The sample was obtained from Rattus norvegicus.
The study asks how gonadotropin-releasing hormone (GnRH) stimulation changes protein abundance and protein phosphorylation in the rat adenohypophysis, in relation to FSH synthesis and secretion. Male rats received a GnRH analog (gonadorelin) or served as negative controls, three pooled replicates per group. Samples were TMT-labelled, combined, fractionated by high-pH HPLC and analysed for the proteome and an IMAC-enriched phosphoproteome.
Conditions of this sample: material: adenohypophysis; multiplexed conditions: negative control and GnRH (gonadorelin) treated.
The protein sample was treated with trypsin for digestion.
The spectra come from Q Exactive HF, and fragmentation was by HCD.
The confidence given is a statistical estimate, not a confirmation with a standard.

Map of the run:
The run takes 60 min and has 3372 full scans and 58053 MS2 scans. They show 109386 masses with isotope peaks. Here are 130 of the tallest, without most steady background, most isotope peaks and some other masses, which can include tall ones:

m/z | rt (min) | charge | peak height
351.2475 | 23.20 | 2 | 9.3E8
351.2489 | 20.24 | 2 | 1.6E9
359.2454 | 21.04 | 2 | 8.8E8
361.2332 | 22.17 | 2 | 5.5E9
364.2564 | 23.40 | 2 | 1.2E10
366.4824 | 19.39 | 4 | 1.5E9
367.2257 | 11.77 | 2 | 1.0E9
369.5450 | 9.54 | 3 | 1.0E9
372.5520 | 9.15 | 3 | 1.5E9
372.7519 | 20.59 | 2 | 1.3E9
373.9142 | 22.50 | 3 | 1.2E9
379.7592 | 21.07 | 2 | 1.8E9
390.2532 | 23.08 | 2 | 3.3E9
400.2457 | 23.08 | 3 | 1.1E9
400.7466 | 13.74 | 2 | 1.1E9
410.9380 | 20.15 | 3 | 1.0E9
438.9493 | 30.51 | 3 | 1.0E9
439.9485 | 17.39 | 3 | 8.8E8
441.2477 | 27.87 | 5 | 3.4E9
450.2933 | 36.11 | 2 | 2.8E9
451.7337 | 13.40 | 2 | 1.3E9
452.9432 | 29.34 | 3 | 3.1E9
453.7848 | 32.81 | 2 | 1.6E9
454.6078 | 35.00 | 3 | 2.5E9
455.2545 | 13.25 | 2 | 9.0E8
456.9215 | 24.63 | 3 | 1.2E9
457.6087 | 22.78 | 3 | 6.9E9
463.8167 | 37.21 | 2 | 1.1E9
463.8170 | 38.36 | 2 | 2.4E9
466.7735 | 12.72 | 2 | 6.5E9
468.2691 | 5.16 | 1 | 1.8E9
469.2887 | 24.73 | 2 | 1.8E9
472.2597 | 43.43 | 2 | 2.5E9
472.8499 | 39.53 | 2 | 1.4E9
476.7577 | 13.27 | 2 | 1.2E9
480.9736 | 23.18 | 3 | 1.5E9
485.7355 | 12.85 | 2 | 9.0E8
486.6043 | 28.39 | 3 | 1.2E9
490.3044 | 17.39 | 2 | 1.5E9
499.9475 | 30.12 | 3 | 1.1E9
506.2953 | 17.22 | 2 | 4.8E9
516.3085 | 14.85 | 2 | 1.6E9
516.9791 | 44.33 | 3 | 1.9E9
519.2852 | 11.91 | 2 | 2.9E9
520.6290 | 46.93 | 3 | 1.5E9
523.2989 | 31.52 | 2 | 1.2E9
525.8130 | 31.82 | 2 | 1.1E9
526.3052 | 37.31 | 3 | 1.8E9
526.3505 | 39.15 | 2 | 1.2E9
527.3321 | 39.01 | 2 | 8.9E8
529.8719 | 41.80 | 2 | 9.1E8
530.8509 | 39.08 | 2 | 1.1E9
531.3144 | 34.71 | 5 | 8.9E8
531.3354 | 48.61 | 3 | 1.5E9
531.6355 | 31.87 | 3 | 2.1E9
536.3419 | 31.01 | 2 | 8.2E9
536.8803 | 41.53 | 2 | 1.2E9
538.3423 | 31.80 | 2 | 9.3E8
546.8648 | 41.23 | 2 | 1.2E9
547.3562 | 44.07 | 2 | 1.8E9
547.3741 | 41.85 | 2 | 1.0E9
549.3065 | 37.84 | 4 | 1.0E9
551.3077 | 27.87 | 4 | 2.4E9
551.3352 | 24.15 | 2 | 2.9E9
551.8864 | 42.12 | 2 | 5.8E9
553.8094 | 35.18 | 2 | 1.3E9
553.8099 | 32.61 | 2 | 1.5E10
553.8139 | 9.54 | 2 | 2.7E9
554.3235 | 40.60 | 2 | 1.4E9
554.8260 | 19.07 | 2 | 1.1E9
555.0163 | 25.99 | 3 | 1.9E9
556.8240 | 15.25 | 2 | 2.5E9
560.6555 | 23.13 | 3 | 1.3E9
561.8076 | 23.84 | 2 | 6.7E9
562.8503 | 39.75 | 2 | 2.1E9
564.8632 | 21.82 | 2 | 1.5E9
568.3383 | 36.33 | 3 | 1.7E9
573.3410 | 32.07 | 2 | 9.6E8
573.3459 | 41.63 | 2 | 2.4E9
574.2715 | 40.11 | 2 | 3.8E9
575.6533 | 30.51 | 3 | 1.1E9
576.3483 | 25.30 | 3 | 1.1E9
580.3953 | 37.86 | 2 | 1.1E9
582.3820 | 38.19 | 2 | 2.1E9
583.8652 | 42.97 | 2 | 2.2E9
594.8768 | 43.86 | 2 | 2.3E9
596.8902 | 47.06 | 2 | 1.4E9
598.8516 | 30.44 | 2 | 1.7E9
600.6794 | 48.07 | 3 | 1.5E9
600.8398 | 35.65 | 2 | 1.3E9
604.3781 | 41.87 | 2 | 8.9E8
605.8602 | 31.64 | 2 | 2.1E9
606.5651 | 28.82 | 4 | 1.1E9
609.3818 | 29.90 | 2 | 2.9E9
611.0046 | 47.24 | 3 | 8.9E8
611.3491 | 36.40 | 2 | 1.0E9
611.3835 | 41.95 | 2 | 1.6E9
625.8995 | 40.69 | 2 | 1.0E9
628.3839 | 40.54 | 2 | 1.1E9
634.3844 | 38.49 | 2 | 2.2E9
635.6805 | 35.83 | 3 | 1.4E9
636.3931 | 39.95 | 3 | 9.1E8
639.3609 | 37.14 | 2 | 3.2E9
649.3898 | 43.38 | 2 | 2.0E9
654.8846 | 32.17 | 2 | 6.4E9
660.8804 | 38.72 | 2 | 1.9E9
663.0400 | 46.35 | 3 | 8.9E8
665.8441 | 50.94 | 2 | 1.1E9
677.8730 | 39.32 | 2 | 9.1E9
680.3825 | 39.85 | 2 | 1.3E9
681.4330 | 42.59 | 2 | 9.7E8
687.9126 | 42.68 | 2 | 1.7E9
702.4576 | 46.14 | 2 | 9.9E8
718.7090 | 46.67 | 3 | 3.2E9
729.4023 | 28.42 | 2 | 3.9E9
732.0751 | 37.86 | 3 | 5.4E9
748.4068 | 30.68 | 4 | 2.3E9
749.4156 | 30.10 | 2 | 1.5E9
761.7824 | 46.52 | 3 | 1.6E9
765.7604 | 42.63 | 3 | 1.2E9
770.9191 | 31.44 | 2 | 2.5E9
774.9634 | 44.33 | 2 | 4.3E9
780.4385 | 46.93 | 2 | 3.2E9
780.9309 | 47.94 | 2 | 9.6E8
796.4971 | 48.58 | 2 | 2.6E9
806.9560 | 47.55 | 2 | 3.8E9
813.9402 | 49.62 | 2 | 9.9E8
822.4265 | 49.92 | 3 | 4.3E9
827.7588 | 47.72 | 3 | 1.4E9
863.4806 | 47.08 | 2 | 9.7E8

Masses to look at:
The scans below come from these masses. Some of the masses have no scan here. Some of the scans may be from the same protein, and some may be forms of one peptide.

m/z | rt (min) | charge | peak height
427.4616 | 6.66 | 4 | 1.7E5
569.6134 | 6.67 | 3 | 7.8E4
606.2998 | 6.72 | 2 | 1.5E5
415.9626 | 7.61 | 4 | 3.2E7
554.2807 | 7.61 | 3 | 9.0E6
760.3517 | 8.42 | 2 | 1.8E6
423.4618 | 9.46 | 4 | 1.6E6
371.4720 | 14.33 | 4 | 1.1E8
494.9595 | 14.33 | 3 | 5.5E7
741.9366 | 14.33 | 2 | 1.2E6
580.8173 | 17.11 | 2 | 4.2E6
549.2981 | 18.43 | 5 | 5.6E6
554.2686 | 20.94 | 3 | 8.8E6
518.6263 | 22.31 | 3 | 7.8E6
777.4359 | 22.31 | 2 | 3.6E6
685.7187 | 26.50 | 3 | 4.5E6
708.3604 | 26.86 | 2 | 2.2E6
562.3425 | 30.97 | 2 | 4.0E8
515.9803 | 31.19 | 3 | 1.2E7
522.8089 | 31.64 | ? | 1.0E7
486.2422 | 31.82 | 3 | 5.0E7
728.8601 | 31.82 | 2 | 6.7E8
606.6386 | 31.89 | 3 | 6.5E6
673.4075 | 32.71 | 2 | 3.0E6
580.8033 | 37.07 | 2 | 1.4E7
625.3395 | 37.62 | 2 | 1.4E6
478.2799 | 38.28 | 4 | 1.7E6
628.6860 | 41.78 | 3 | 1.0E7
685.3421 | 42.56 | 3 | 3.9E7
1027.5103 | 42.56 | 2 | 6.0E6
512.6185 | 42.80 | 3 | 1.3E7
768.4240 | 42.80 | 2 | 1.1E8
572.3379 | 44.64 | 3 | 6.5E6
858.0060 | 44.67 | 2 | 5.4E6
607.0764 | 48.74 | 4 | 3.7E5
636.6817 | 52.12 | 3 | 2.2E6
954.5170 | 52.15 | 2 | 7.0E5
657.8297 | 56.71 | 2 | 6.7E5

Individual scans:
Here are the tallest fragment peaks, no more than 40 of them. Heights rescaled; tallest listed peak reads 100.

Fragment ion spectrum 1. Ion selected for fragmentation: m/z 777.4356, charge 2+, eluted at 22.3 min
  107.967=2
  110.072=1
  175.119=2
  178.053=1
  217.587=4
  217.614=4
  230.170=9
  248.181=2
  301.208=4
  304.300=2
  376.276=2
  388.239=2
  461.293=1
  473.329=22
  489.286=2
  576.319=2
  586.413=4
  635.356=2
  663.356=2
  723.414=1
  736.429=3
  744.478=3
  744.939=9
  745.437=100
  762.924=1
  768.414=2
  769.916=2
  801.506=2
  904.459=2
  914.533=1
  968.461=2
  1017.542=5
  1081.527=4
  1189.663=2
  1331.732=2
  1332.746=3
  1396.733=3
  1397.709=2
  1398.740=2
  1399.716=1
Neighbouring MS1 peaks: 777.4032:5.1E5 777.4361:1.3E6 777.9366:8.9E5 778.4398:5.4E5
Leading candidate: [TMT6plex]-ASTSSM[Oxidation]GTLPK[TMT6plex] 99%
Source protein: Hydroxymethylglutaryl-CoA lyase, mitochondrial (Hmgcl, P97519)
What each peak is: 376.276 -> y1, 473.329 -> y2, 586.413 -> y3, 744.478 -> y5, 301.208 -> b1, 388.239 -> b2, 489.286 -> b3, 576.319 -> b4, 663.356 -> b5, 968.461 -> b8, 1081.527 -> b9, 1189.663 -> y10-CH4SO, 904.459 -> b8-CH4SO, 1017.542 -> b9-CH4SO, 461.293 -> a3, 635.356 -> a5, 745.437 -> precursor-CH4SO²⁺, 230.170 -> intact tag

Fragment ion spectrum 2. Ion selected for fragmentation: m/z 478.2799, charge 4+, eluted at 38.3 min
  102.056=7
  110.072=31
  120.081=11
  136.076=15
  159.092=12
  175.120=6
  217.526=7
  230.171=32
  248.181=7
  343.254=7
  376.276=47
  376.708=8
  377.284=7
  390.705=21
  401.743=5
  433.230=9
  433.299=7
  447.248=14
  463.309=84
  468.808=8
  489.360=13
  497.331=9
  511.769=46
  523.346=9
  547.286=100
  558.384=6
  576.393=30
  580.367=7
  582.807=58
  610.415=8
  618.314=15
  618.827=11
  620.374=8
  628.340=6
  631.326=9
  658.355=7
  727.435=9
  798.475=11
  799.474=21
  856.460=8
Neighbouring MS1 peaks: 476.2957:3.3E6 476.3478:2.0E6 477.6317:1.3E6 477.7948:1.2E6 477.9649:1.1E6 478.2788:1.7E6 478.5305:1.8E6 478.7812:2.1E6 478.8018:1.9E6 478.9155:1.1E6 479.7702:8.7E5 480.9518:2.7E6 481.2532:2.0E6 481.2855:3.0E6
Leading candidate: [TMT6plex]-PVGHC[Carbamidomethyl]LEAAAVLSK[TMT6plex] 99%
Source protein: Pyruvate dehydrogenase E1 component subunit beta, mitochondrial (Pdhb, P49432)
What each peak is: 376.276 -> y1, 463.309 -> y2, 576.393 -> y3, 620.374 -> b4, 390.705 -> b5²⁺, 447.248 -> b6²⁺, 511.769 -> b7²⁺, 547.286 -> b8²⁺, 582.807 -> b9²⁺, 558.384 -> y3-H2O, 102.056 -> immonium E, 110.072 -> immonium H, 230.171 -> intact tag

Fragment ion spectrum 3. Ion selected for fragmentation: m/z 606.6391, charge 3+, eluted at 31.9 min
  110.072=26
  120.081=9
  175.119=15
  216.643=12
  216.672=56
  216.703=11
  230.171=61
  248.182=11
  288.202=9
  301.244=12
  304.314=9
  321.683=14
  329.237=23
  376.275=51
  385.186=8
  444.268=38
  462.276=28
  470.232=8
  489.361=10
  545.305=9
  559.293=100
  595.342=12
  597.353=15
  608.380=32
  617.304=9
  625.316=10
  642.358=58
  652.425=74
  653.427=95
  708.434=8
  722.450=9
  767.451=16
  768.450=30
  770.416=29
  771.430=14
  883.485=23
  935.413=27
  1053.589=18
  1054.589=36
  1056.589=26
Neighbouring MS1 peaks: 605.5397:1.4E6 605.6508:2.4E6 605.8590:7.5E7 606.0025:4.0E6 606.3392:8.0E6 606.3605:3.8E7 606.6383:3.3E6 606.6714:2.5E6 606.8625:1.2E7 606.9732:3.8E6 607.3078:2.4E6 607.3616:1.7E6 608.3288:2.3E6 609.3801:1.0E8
Leading candidate: unidentified

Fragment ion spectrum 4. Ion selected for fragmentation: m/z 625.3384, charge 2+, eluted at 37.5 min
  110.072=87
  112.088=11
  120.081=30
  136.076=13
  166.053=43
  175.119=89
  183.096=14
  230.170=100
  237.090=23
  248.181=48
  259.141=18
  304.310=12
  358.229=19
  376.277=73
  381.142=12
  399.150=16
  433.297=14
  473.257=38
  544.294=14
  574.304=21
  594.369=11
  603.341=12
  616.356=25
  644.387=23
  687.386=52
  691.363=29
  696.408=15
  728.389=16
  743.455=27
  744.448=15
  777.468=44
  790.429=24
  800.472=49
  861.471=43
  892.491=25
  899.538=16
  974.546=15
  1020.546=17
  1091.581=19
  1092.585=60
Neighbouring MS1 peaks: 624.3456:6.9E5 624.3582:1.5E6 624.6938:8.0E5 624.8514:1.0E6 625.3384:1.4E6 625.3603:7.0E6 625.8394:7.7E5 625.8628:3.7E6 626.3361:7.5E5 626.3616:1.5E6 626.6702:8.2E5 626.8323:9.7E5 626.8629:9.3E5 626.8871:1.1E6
Leading candidate: [TMT6plex]-TDGALLVNAM[Oxidation] 99%
Source protein: Serpin H1 (Serpinh1, P29457)
What each peak is: 166.053 -> y1, 237.090 -> y2, 574.304 -> b4, 687.386 -> b5, 800.472 -> b6, 899.538 -> b7, 230.170 -> intact tag

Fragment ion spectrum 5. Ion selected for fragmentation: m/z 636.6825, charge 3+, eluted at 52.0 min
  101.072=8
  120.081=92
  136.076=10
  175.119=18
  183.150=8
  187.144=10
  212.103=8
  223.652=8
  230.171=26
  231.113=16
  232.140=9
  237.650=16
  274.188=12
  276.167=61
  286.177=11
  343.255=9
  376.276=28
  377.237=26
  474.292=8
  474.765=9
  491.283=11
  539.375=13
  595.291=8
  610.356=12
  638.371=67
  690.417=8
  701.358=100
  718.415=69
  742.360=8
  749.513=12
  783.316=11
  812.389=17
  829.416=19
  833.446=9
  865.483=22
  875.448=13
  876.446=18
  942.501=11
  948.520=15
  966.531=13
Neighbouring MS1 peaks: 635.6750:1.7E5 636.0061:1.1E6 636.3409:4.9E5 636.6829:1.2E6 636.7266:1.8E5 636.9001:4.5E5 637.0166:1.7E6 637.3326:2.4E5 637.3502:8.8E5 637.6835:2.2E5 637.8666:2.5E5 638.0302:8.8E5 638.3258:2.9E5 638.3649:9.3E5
Leading candidate: [TMT6plex]-FPPFFTLQPNVDTR 99%
Source protein: Vacuolar protein-sorting-associated protein 25 (Vps25, P0C0A1)
What each peak is: 175.119 -> y1, 276.167 -> y2, 701.358 -> y6, 829.416 -> y7, 942.501 -> y8, 377.237 -> b1, 474.292 -> b2, 718.415 -> b4, 865.483 -> b5, 966.531 -> b6, 812.389 -> y7-NH3, 948.520 -> b6-H2O, 690.417 -> a4, 212.103 -> internal PN, 101.072 -> immonium Q, 120.081 -> immonium F, 230.171 -> intact tag

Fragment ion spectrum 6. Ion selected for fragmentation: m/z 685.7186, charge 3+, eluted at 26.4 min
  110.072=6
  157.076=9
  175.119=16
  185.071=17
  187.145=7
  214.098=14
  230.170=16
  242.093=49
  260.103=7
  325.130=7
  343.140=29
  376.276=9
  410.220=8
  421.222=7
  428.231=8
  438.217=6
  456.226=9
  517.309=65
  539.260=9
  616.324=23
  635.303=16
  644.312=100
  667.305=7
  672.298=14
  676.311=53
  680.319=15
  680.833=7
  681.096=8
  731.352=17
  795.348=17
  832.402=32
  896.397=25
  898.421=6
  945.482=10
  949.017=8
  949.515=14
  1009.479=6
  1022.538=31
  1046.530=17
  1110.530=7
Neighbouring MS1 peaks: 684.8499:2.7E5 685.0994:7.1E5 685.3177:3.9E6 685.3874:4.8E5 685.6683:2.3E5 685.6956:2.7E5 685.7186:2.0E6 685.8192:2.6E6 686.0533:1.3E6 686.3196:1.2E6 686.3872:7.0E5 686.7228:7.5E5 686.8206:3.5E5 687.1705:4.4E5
Leading candidate: [TMT6plex]-AYPK[TMT6plex]DPYQEEK[TMT6plex] 60%; else none of these 40%
Source protein: Lysosomal acid phosphatase (Acp2, P20611), if the peptide is right
What each peak is: 376.276 -> y1, 1022.538 -> y6, 517.309 -> b5²⁺, 230.170 -> intact tag

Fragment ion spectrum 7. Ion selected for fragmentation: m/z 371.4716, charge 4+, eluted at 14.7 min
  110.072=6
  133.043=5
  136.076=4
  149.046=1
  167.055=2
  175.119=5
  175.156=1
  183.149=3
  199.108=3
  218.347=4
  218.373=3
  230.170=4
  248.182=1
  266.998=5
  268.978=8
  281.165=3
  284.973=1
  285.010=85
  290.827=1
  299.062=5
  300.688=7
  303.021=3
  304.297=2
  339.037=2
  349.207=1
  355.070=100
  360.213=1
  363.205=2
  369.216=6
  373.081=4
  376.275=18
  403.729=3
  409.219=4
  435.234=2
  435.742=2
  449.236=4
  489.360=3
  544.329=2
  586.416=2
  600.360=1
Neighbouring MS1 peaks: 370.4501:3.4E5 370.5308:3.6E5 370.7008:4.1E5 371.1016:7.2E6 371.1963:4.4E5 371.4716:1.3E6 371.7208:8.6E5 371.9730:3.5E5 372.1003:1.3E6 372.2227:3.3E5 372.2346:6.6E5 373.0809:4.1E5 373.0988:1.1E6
Leading candidate: [TMT6plex]-RVDHC[Carbamidomethyl]PIK[TMT6plex] 99%
Source protein: peptidylprolyl isomerase (Fkbp2, D3ZZR9)
What each peak is: 376.275 -> y1, 489.360 -> y2, 586.416 -> y3, 600.360 -> b3, 300.688 -> b3²⁺, 369.216 -> b4²⁺, 449.236 -> b5²⁺, 360.213 -> b4-H2O²⁺, 110.072 -> immonium H, 133.043 -> immonium C(cam), 230.170 -> intact tag

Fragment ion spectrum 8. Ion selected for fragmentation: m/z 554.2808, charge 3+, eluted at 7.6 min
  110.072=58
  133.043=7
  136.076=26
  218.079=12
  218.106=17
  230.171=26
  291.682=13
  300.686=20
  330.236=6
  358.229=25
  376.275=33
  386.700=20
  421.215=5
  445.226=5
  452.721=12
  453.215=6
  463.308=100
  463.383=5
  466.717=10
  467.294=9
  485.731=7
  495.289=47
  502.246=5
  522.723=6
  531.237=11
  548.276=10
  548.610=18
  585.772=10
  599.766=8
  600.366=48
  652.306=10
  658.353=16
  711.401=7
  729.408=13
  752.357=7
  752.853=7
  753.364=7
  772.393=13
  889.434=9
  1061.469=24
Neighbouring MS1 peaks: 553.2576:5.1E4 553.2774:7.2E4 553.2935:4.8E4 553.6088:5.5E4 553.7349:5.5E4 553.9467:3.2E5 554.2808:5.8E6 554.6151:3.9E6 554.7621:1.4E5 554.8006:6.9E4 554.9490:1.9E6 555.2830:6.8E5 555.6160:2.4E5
Leading candidate: [TMT6plex]-QHYNC[Carbamidomethyl]EHSK[TMT6plex] 99%
Source protein: Serpin H1 (Serpinh1, P29457)
What each peak is: 376.275 -> y1, 463.308 -> y2, 600.366 -> y3, 300.686 -> y3²⁺, 729.408 -> y4, 889.434 -> y5, 445.226 -> y5²⁺, 502.246 -> y6²⁺, 652.306 -> y8²⁺, 358.229 -> b1, 495.289 -> b2, 658.353 -> b3, 772.393 -> b4, 386.700 -> b4²⁺, 466.717 -> b5²⁺, 1061.469 -> b6, 531.237 -> b6²⁺, 599.766 -> b7²⁺, 291.682 -> y3-H2O²⁺, 711.401 -> y4-H2O, 522.723 -> b6-NH3²⁺, 330.236 -> a1, 467.294 -> a2, 548.276 -> precursor-H2O³⁺, 548.610 -> precursor-NH3³⁺, 110.072 -> immonium H, 133.043 -> immonium C(cam), 136.076 -> immonium Y, 230.171 -> intact tag

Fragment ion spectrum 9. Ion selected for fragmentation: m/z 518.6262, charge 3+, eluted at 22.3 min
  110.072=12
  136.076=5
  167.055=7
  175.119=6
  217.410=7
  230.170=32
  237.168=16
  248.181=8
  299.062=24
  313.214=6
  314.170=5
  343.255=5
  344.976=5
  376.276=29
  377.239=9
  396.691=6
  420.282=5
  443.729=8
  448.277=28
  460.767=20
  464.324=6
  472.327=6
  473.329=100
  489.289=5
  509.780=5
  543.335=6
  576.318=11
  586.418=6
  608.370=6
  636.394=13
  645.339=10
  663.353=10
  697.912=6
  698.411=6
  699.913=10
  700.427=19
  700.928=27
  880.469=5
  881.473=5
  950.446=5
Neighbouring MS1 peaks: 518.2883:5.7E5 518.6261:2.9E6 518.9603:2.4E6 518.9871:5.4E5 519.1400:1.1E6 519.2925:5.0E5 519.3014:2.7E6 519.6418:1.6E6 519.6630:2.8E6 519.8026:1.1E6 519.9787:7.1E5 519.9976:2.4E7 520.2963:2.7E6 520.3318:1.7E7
Same neutral mass as scan 1, at another charge and at about the same time. The peaks in common include that scan's b3, b4, b5, y1, y2 and y3.
Leading candidate: [TMT6plex]-ASTSSM[Oxidation]GTLPK[TMT6plex] 99%
Source protein: Hydroxymethylglutaryl-CoA lyase, mitochondrial (Hmgcl, P97519)
What each peak is: 376.276 -> y1, 473.329 -> y2, 237.168 -> y2²⁺, 586.418 -> y3, 489.289 -> b3, 576.318 -> b4, 663.353 -> b5, 645.339 -> b5-H2O, 950.446 -> b8-H2O, 230.170 -> intact tag

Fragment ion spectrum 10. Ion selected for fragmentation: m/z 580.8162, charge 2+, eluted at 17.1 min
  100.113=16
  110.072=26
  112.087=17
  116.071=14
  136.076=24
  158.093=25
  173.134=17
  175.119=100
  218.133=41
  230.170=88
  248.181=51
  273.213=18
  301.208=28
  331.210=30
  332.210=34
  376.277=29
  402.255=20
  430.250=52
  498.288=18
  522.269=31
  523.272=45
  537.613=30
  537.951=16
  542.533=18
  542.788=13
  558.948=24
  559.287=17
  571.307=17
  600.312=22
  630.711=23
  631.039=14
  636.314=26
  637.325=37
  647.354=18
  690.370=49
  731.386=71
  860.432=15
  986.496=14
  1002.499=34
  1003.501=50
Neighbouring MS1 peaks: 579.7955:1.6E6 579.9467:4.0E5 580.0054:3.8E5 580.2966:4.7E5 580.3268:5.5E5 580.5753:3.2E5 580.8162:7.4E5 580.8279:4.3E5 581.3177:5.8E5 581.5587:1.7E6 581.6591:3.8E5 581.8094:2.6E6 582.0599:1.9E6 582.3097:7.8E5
Leading candidate: [TMT6plex]-AEPYPAAGR 98%
Source protein: Nuclear receptor subfamily 2 group F member 6 (Nr2f6, F1LP04)
What each peak is: 175.119 -> y1, 731.386 -> y7, 860.432 -> y8, 301.208 -> b1, 430.250 -> b2, 690.370 -> b4, 158.093 -> y1-NH3, 273.213 -> a1, 402.255 -> a2, 112.087 -> immonium R-NH3, 136.076 -> immonium Y, 230.170 -> intact tag

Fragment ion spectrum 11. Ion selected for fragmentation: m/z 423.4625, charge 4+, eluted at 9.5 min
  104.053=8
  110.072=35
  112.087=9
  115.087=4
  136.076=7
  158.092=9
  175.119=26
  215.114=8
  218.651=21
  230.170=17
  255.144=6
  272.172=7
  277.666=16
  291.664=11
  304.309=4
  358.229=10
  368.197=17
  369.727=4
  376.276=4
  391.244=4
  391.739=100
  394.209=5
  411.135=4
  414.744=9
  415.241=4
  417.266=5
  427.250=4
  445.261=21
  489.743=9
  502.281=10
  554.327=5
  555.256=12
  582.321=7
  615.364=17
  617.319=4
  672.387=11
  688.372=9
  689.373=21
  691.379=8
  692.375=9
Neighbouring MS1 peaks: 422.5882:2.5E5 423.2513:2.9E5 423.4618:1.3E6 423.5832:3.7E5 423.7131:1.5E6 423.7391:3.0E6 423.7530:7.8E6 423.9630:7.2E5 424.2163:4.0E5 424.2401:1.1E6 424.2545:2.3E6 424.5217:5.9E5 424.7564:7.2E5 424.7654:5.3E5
Leading candidate: [TMT6plex]-AGSHMQDYGSRPR 99%
Source protein: Huntingtin-associated protein 1 (Hap1, P54256)
What each peak is: 175.119 -> y1, 272.172 -> y2, 368.197 -> y6²⁺, 489.743 -> y8²⁺, 555.256 -> y9²⁺, 358.229 -> b2, 445.261 -> b3, 582.321 -> b4, 291.664 -> b4²⁺, 158.092 -> y1-NH3, 255.144 -> y2-NH3, 277.666 -> y5-H2O²⁺, 427.250 -> b3-H2O, 417.266 -> a3, 554.327 -> a4, 104.053 -> immonium M, 110.072 -> immonium H, 112.087 -> immonium R-NH3, 136.076 -> immonium Y, 230.170 -> intact tag

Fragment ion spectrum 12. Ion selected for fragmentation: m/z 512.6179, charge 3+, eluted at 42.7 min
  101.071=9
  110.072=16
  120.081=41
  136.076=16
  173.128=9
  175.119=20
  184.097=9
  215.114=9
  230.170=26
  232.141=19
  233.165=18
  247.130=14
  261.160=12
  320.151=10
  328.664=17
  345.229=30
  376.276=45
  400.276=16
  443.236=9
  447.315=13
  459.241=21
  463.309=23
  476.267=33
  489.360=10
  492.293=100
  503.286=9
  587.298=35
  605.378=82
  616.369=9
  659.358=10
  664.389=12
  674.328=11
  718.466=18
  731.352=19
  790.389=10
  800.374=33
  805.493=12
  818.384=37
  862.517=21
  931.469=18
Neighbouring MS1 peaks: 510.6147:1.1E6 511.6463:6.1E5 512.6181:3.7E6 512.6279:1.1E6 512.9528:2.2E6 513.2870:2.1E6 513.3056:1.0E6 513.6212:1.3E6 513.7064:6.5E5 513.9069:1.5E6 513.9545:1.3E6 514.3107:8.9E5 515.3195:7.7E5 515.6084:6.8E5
Leading candidate: [TMT6plex]-DNQSGSLLFIGR 99%
Source protein: Serpin H1 (Serpinh1, P29457)
What each peak is: 175.119 -> y1, 232.141 -> y2, 492.293 -> y4, 605.378 -> y5, 718.466 -> y6, 805.493 -> y7, 862.517 -> y8, 459.241 -> b2, 587.298 -> b3, 674.328 -> b4, 731.352 -> b5, 818.384 -> b6, 931.469 -> b7, 215.114 -> y2-NH3, 800.374 -> b6-H2O, 790.389 -> a6, 233.165 -> internal LF-CO, 261.160 -> internal LF, 101.071 -> immonium Q, 120.081 -> immonium F, 230.170 -> intact tag

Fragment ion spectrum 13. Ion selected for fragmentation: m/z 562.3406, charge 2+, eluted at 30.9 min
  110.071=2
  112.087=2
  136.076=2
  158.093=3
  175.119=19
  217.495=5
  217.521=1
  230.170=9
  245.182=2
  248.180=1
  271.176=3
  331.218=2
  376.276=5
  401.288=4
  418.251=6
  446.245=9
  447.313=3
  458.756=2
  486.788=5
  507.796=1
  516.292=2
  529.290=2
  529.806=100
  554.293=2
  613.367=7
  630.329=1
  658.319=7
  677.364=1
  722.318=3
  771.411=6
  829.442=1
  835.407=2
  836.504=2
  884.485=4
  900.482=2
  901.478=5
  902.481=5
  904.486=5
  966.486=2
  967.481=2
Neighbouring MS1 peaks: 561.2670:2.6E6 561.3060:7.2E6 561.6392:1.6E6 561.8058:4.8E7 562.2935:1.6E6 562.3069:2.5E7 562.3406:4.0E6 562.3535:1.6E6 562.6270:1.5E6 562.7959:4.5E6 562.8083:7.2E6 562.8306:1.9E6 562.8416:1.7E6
Leading candidate: no peptide assigned

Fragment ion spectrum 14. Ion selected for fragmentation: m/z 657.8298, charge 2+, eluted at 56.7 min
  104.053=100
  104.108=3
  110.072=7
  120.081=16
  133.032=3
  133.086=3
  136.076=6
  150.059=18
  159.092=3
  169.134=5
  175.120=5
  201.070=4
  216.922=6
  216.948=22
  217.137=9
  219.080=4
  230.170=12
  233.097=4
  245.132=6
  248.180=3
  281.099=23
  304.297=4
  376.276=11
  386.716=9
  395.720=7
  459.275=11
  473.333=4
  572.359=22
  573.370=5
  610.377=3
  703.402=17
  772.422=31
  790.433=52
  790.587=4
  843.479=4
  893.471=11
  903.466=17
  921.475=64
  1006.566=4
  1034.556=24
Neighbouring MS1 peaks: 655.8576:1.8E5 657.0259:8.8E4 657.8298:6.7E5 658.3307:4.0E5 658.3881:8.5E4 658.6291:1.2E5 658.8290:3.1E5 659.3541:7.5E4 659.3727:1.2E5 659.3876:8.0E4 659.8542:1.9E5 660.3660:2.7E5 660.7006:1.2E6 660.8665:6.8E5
Leading candidate: [TMT6plex]-TQLMSMLMM 99%
Source protein: Mitochondrial-processing peptidase subunit alpha (Pmpca, P20069)
What each peak is: 150.059 -> y1, 281.099 -> y2, 459.275 -> b2, 572.359 -> b3, 703.402 -> b4, 790.433 -> b5, 921.475 -> b6, 1034.556 -> b7, 772.422 -> b5-H2O, 903.466 -> b6-H2O, 1006.566 -> a7, 201.070 -> internal MS-H2O, 217.137 -> internal LM-CO, 219.080 -> internal MS, 245.132 -> internal LM, 104.053 -> immonium M, 230.170 -> intact tag

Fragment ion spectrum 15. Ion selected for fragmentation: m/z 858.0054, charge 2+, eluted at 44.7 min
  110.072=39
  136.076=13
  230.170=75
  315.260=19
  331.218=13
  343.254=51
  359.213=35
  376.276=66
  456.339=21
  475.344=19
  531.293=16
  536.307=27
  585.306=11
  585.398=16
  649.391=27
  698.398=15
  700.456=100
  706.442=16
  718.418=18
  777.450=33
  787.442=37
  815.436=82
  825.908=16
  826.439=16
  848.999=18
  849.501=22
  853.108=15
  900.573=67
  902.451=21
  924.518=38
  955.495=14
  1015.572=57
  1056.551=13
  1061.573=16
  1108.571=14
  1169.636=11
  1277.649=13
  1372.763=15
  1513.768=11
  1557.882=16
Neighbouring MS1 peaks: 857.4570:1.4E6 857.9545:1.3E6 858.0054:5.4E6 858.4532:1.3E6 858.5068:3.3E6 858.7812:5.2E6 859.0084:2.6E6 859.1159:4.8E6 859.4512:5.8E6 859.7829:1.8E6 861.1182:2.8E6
Leading candidate: [TMT6plex]-ILEDN[Deamidated]SIPQVK[TMT6plex] 99%
Source protein: Pyruvate dehydrogenase E1 component subunit beta, mitochondrial (Pdhb, P49432)
What each peak is: 376.276 -> y1, 475.344 -> y2, 700.456 -> y4, 900.573 -> y6, 1372.763 -> y10, 343.254 -> b1, 456.339 -> b2, 815.436 -> b5, 315.260 -> a1, 787.442 -> a5, 848.999 -> precursor-H2O²⁺, 230.170 -> intact tag, 849.501 -> precursor-H2O²⁺+i

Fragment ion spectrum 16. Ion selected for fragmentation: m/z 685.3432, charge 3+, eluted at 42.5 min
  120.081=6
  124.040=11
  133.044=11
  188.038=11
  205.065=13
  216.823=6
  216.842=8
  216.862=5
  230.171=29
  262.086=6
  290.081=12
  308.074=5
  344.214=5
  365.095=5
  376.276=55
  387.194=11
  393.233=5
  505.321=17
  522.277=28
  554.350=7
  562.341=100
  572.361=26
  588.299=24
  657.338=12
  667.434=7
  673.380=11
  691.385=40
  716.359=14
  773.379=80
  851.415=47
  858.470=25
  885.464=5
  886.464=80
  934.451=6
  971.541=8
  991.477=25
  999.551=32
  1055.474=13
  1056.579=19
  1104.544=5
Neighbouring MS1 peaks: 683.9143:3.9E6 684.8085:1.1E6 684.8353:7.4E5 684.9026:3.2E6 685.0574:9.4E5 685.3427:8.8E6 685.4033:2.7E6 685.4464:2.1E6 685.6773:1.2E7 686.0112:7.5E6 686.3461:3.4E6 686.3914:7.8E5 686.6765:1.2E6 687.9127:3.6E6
Leading candidate: [TMT6plex]-GWDQGLLGM[Oxidation]C[Carbamidomethyl]EGEK[TMT6plex] 99%
Source protein: peptidylprolyl isomerase (Fkbp2, D3ZZR9)
What each peak is: 376.276 -> y1, 505.321 -> y2, 562.341 -> y3, 691.385 -> y4, 851.415 -> y5, 1055.474 -> y7, 588.299 -> b3, 716.359 -> b4, 773.379 -> b5, 886.464 -> b6, 999.551 -> b7, 1056.579 -> b8, 673.380 -> y4-H2O, 934.451 -> y6-CH4SO, 991.477 -> y7-CH4SO, 858.470 -> a6, 205.065 -> internal GM[Oxidation], 262.086 -> internal C[Carbamidomethyl]E-CO, 290.081 -> internal C[Carbamidomethyl]E, 308.074 -> internal M[Oxidation]C[Carbamidomethyl], 365.095 -> internal GM[Oxidation]C[Carbamidomethyl], 133.044 -> immonium C(cam), 230.171 -> intact tag

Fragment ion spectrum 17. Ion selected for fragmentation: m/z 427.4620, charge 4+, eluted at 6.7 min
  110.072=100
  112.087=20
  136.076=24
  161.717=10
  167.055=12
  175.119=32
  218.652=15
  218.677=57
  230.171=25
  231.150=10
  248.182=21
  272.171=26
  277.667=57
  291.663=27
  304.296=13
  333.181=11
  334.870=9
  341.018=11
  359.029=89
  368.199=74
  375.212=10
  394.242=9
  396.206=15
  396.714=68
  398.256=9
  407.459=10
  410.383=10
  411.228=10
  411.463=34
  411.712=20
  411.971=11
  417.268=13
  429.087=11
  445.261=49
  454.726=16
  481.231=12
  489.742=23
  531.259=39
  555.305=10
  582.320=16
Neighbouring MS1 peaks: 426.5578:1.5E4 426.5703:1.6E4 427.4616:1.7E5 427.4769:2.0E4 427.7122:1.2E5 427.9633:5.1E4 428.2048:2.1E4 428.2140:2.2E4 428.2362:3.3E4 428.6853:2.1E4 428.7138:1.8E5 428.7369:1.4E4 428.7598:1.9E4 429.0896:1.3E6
Compared with scan 11, the neutral mass is about 16.00 Da heavier. Recurring here: that scan's b3, b4, b4²⁺, y1, y2, y6²⁺ and y8²⁺.
Leading candidate: [TMT6plex]-AGSHM[Oxidation]QDYGSRPR 99%
Source protein: Huntingtin-associated protein 1 (Hap1, P54256)
What each peak is: 175.119 -> y1, 272.171 -> y2, 368.199 -> y6²⁺, 489.742 -> y8²⁺, 445.261 -> b3, 582.320 -> b4, 291.663 -> b4²⁺, 555.305 -> y5-NH3, 481.231 -> y8-NH3²⁺, 417.268 -> a3, 411.463 -> precursor-CH4SO⁴⁺, 110.072 -> immonium H, 112.087 -> immonium R-NH3, 136.076 -> immonium Y, 230.171 -> intact tag, 411.712 -> precursor-CH4SO⁴⁺+i

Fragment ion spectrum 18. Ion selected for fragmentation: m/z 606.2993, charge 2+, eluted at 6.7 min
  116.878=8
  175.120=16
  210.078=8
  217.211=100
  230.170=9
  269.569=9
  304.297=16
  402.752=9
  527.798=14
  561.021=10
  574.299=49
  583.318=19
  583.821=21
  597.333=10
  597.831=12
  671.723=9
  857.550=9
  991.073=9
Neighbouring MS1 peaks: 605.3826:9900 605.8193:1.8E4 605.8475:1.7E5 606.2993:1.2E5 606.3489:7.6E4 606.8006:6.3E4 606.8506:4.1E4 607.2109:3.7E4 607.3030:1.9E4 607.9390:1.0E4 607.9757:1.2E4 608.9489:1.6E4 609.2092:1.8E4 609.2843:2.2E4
Leading candidate: no confident match

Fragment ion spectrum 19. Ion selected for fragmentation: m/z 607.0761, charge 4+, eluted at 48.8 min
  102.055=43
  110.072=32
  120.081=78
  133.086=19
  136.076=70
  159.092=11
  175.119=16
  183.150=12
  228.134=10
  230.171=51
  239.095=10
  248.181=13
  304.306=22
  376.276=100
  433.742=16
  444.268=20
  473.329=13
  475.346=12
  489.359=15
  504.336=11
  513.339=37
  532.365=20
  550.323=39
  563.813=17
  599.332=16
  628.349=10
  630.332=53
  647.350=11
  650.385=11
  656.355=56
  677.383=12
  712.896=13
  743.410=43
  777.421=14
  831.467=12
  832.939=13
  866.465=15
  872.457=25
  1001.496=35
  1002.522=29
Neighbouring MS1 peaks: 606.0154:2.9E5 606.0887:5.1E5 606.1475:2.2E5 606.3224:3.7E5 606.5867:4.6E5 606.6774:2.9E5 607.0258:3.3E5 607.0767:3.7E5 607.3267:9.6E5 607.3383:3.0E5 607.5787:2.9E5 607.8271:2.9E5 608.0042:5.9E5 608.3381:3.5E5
Leading candidate: [TMT6plex]-VN[Deamidated]EGLEEINAFLTDHHK[TMT6plex] 98%
Source protein: Phosphatidylinositol-specific phospholipase C, X domain containing 3 (Plcxd3, D4A1H2)
What each peak is: 376.276 -> y1, 513.339 -> y2, 650.385 -> y3, 866.465 -> y5, 433.742 -> y5²⁺, 563.813 -> y7²⁺, 599.332 -> y8²⁺, 656.355 -> y9²⁺, 712.896 -> y10²⁺, 777.421 -> y11²⁺, 444.268 -> b2, 630.332 -> b4, 743.410 -> b5, 872.457 -> b6, 1001.496 -> b7, 647.350 -> y9-H2O²⁺, 832.939 -> y12-H2O²⁺, 228.134 -> internal IN, 102.055 -> immonium E, 110.072 -> immonium H, 120.081 -> immonium F, 230.171 -> intact tag

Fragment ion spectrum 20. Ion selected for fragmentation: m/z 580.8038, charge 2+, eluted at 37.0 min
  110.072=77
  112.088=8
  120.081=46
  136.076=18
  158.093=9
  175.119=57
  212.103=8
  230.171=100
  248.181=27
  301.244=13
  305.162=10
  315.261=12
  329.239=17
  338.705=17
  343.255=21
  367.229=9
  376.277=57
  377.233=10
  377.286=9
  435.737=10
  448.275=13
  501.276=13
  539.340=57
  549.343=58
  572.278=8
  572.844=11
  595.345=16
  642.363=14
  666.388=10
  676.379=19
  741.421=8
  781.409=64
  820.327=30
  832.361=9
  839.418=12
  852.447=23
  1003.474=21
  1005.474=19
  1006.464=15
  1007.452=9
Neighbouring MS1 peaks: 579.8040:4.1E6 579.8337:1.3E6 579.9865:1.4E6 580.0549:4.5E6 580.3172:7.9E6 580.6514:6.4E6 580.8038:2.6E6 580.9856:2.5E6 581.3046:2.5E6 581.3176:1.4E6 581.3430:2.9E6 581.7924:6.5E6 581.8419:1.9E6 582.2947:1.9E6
Leading candidate: [TMT6plex]-VMESYFR 95%
Source protein: Prolyl 3-hydroxylase 1 (P3h1, Q9R1J8)
What each peak is: 175.119 -> y1, 572.278 -> y4, 832.361 -> y6, 329.239 -> b1, 839.418 -> b5, 158.093 -> y1-NH3, 305.162 -> y2-NH3, 301.244 -> a1, 112.088 -> immonium R-NH3, 120.081 -> immonium F, 136.076 -> immonium Y, 230.171 -> intact tag

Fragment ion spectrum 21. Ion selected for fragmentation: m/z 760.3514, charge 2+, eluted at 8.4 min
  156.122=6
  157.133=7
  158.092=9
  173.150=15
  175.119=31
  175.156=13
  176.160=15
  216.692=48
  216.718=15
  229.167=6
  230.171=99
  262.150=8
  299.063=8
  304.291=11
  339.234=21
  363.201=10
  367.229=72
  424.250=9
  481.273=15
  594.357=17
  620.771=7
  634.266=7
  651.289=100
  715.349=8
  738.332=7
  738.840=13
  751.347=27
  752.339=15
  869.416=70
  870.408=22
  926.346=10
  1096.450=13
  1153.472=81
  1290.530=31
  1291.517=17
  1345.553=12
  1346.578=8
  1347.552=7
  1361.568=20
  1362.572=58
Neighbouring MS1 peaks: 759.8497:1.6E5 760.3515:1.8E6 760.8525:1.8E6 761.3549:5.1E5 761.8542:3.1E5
Leading candidate: [TMT6plex]-HGGIC[Carbamidomethyl]DC[Carbamidomethyl]QTSR 99%
Source protein: Mitochondrial-processing peptidase subunit alpha (Pmpca, P20069)
What each peak is: 175.119 -> y1, 262.150 -> y2, 363.201 -> y3, 651.289 -> y5, 926.346 -> y7, 1096.450 -> y9, 1153.472 -> y10, 367.229 -> b1, 424.250 -> b2, 481.273 -> b3, 594.357 -> b4, 869.416 -> b6, 158.092 -> y1-NH3, 634.266 -> y5-NH3, 620.771 -> b9-H2O²⁺, 339.234 -> a1, 751.347 -> precursor-H2O²⁺, 230.171 -> intact tag

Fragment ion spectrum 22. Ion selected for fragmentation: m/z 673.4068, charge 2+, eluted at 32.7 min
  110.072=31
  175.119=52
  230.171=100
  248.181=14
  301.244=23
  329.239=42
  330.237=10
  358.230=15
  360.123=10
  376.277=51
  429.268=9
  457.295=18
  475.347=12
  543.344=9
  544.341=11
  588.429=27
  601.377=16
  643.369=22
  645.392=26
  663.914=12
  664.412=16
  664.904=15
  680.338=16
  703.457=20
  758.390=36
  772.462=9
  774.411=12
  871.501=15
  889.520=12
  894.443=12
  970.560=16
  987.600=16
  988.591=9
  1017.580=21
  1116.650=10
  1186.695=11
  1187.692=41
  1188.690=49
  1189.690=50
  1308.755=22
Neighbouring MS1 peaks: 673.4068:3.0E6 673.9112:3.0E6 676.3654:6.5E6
Leading candidate: [TMT6plex]-VQADDLVK[TMT6plex] 99%
Source protein: Prolyl 3-hydroxylase 1 (P3h1, Q9R1J8)
What each peak is: 376.277 -> y1, 475.347 -> y2, 588.429 -> y3, 703.457 -> y4, 889.520 -> y6, 1017.580 -> y7, 329.239 -> b1, 457.295 -> b2, 643.369 -> b4, 758.390 -> b5, 301.244 -> a1, 230.171 -> intact tag

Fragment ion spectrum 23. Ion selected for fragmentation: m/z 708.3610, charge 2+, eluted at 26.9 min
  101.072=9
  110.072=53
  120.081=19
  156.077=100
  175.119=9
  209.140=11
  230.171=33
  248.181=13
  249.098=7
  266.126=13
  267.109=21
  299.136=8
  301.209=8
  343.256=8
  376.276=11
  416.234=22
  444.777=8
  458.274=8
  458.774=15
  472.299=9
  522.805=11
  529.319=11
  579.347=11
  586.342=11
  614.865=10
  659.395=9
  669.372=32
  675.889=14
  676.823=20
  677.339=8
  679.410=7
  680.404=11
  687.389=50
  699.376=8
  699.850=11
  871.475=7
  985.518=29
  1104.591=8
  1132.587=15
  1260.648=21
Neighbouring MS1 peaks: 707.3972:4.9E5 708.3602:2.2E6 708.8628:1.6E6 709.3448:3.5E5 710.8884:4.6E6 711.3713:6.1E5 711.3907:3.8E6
Leading candidate: [TMT6plex]-ADIGTPSNFQH 99%
Source protein: Actin nucleation-promoting factor WASL (Wasl, O08816)
What each peak is: 156.077 -> y1, 301.209 -> b1, 416.234 -> b2, 529.319 -> b3, 586.342 -> b4, 687.389 -> b5, 871.475 -> b7, 985.518 -> b8, 1132.587 -> b9, 1260.648 -> b10, 266.126 -> y2-H2O, 267.109 -> y2-NH3, 659.395 -> a5, 1104.591 -> a9, 699.850 -> precursor-NH3²⁺, 299.136 -> internal PSN, 101.072 -> immonium Q, 110.072 -> immonium H, 120.081 -> immonium F, 230.171 -> intact tag

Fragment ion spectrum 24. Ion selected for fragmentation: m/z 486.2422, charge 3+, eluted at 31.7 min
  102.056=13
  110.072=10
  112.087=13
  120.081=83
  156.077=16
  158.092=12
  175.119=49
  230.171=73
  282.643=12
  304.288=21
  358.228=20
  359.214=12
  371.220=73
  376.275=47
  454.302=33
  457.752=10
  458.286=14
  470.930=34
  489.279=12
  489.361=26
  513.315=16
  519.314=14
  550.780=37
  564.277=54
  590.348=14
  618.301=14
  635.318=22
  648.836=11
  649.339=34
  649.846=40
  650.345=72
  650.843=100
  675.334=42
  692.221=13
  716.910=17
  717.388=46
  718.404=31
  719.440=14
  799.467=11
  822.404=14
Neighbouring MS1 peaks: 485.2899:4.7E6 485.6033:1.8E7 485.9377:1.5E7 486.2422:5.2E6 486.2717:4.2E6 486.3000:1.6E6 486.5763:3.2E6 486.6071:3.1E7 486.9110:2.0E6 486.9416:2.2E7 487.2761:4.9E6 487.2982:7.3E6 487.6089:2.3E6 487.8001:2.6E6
Leading candidate: [TMT6plex]-EVC[Carbamidomethyl]GFAPYER 99%
Source protein: 60S ribosomal protein L36 (A0ABK0LSU1)
What each peak is: 175.119 -> y1, 564.277 -> y4, 282.643 -> y4²⁺, 635.318 -> y5, 359.214 -> b1, 458.286 -> b2, 675.334 -> b4, 822.404 -> b5, 158.092 -> y1-NH3, 102.056 -> immonium E, 112.087 -> immonium R-NH3, 120.081 -> immonium F, 230.171 -> intact tag

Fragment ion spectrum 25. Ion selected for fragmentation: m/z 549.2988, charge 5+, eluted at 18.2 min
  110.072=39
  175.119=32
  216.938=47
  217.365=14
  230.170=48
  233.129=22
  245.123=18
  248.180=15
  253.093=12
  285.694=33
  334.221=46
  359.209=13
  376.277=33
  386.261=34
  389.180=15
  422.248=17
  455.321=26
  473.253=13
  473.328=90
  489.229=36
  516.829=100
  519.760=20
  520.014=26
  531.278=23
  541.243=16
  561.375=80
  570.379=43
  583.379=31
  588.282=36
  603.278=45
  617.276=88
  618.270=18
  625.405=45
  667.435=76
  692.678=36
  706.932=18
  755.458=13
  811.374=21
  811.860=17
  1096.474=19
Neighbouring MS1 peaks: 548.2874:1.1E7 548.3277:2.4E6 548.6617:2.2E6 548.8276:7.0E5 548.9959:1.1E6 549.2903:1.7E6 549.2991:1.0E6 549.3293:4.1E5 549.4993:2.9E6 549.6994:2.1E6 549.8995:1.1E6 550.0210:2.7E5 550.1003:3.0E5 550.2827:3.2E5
Leading candidate: [TMT6plex]-DQDQQHDHPYGAPK[TMT6plex]PPPK[TMT6plex] 99%
Source protein: Huntingtin-associated protein 1 (Hap1, P54256)
What each peak is: 376.277 -> y1, 473.328 -> y2, 570.379 -> y3, 285.694 -> y3²⁺, 667.435 -> y4, 334.221 -> y4²⁺, 561.375 -> y6²⁺, 625.405 -> y8²⁺, 706.932 -> y9²⁺, 755.458 -> y10²⁺, 473.253 -> b2, 588.282 -> b3, 1096.474 -> b7, 617.276 -> b8²⁺, 811.374 -> b12²⁺, 541.243 -> b12³⁺, 692.678 -> b14³⁺, 455.321 -> y2-H2O, 253.093 -> internal HD, 389.180 -> internal PYGA, 583.379 -> internal GAPK[TMT6plex], 110.072 -> immonium H, 230.170 -> intact tag

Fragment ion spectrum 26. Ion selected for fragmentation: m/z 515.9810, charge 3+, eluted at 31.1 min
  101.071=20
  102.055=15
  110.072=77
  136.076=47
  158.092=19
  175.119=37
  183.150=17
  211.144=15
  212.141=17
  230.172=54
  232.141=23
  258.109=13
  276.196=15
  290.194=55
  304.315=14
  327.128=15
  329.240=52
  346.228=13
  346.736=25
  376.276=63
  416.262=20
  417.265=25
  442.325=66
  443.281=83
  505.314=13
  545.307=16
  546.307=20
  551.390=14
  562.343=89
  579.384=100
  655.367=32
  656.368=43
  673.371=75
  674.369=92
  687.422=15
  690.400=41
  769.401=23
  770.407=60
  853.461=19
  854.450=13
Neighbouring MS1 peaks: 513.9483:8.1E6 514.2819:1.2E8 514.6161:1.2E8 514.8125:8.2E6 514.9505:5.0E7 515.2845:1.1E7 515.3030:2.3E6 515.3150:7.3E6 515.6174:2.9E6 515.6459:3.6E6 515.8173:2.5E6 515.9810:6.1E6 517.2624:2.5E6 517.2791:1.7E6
Leading candidate: [TMT6plex]-VLHLYQGEK[TMT6plex] at M+1 90%
What each peak is: 376.276 -> y1, 505.314 -> y2, 562.343 -> y3, 690.400 -> y4, 853.461 -> y5, 329.240 -> b1, 442.325 -> b2, 579.384 -> b3, 290.194 -> b3²⁺, 346.736 -> b4²⁺, 545.307 -> y3-NH3, 673.371 -> y4-NH3, 551.390 -> a3, 101.071 -> immonium Q, 102.055 -> immonium E, 110.072 -> immonium H, 136.076 -> immonium Y, 230.172 -> intact tag, 546.307 -> y3-NH3+i, 674.369 -> y4-NH3+i

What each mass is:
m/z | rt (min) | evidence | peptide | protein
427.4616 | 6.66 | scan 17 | [TMT6plex]-AGSHM[Oxidation]QDYGSRPR | Hap1
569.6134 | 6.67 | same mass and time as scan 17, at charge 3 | [TMT6plex]-AGSHM[Oxidation]QDYGSRPR | Hap1
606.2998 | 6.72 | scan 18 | no label | -
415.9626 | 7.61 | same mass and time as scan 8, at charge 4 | [TMT6plex]-QHYNC[Carbamidomethyl]EHSK[TMT6plex] | Serpinh1
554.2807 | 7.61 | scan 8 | [TMT6plex]-QHYNC[Carbamidomethyl]EHSK[TMT6plex] | Serpinh1
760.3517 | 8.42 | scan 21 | [TMT6plex]-HGGIC[Carbamidomethyl]DC[Carbamidomethyl]QTSR | Pmpca
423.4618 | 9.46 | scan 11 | [TMT6plex]-AGSHMQDYGSRPR | Hap1
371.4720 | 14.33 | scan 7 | [TMT6plex]-RVDHC[Carbamidomethyl]PIK[TMT6plex] | Fkbp2
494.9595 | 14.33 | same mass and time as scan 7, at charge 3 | [TMT6plex]-RVDHC[Carbamidomethyl]PIK[TMT6plex] | Fkbp2
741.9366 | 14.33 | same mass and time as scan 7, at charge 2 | [TMT6plex]-RVDHC[Carbamidomethyl]PIK[TMT6plex] | Fkbp2
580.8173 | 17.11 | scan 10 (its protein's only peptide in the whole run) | [TMT6plex]-AEPYPAAGR | Nr2f6 (rests on one peptide)
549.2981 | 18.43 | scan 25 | [TMT6plex]-DQDQQHDHPYGAPK[TMT6plex]PPPK[TMT6plex] | Hap1
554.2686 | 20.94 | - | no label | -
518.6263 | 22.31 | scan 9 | [TMT6plex]-ASTSSM[Oxidation]GTLPK[TMT6plex] | Hmgcl
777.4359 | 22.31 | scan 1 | [TMT6plex]-ASTSSM[Oxidation]GTLPK[TMT6plex] | Hmgcl
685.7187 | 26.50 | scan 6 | [TMT6plex]-AYPK[TMT6plex]DPYQEEK[TMT6plex] (uncertain) | Acp2, if the peptide is right
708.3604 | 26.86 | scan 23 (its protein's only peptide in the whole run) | [TMT6plex]-ADIGTPSNFQH | Wasl (rests on one peptide)
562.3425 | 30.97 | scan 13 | no label | -
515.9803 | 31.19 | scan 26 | [TMT6plex]-VLHLYQGEK[TMT6plex] at M+1 | -
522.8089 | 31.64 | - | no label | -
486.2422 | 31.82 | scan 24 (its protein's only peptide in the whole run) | [TMT6plex]-EVC[Carbamidomethyl]GFAPYER | 60S ribosomal protein L36 (A0ABK0LSU1) (rests on one peptide)
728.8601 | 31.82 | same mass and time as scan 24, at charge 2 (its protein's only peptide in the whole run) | [TMT6plex]-EVC[Carbamidomethyl]GFAPYER | 60S ribosomal protein L36 (A0ABK0LSU1) (rests on one peptide)
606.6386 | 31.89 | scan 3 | no label | -
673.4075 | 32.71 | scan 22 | [TMT6plex]-VQADDLVK[TMT6plex] | P3h1
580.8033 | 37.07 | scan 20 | [TMT6plex]-VMESYFR | P3h1
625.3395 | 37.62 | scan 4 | [TMT6plex]-TDGALLVNAM[Oxidation] | Serpinh1
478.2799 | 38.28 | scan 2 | [TMT6plex]-PVGHC[Carbamidomethyl]LEAAAVLSK[TMT6plex] | Pdhb
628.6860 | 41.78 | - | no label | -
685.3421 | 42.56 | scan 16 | [TMT6plex]-GWDQGLLGM[Oxidation]C[Carbamidomethyl]EGEK[TMT6plex] | Fkbp2
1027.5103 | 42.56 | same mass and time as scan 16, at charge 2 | [TMT6plex]-GWDQGLLGM[Oxidation]C[Carbamidomethyl]EGEK[TMT6plex] | Fkbp2
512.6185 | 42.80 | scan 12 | [TMT6plex]-DNQSGSLLFIGR | Serpinh1
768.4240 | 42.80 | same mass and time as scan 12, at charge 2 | [TMT6plex]-DNQSGSLLFIGR | Serpinh1
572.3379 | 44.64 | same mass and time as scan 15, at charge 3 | [TMT6plex]-ILEDN[Deamidated]SIPQVK[TMT6plex] | Pdhb
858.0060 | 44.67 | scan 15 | [TMT6plex]-ILEDN[Deamidated]SIPQVK[TMT6plex] | Pdhb
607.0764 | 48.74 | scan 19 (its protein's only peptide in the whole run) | [TMT6plex]-VN[Deamidated]EGLEEINAFLTDHHK[TMT6plex] | Plcxd3 (rests on one peptide)
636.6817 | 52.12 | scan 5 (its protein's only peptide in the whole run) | [TMT6plex]-FPPFFTLQPNVDTR | Vps25 (rests on one peptide)
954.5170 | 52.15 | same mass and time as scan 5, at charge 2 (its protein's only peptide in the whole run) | [TMT6plex]-FPPFFTLQPNVDTR | Vps25 (rests on one peptide)
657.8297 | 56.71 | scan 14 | [TMT6plex]-TQLMSMLMM | Pmpca

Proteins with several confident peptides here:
- Scans 2 and 15: 2 peptides of Pyruvate dehydrogenase E1 component subunit beta, mitochondrial (Pdhb, P49432). These scans cover residues 245-258 and 337-347 of its 359 residues.
- Scans 4, 8 and 12: 3 peptides of Serpin H1 (Serpinh1, P29457). These scans cover residues 151-159, 194-203 and 393-404 of its 417 residues.
- Scans 7 and 16: 2 peptides of peptidylprolyl isomerase (Fkbp2, D3ZZR9). These scans cover residues 98-105 and 148-161 of its 202 residues.
- Scans 11, 17 and 25: 2 peptides of Huntingtin-associated protein 1 (Hap1, P54256). These scans cover residues 241-258 and 379-391 of its 629 residues.
- Scans 14 and 21: 2 peptides of Mitochondrial-processing peptidase subunit alpha (Pmpca, P20069). These scans cover residues 135-145 and 428-436 of its 524 residues.
- Scans 20 and 22: 2 peptides of Prolyl 3-hydroxylase 1 (P3h1, Q9R1J8). These scans cover residues 540-546 and 680-687 of its 728 residues.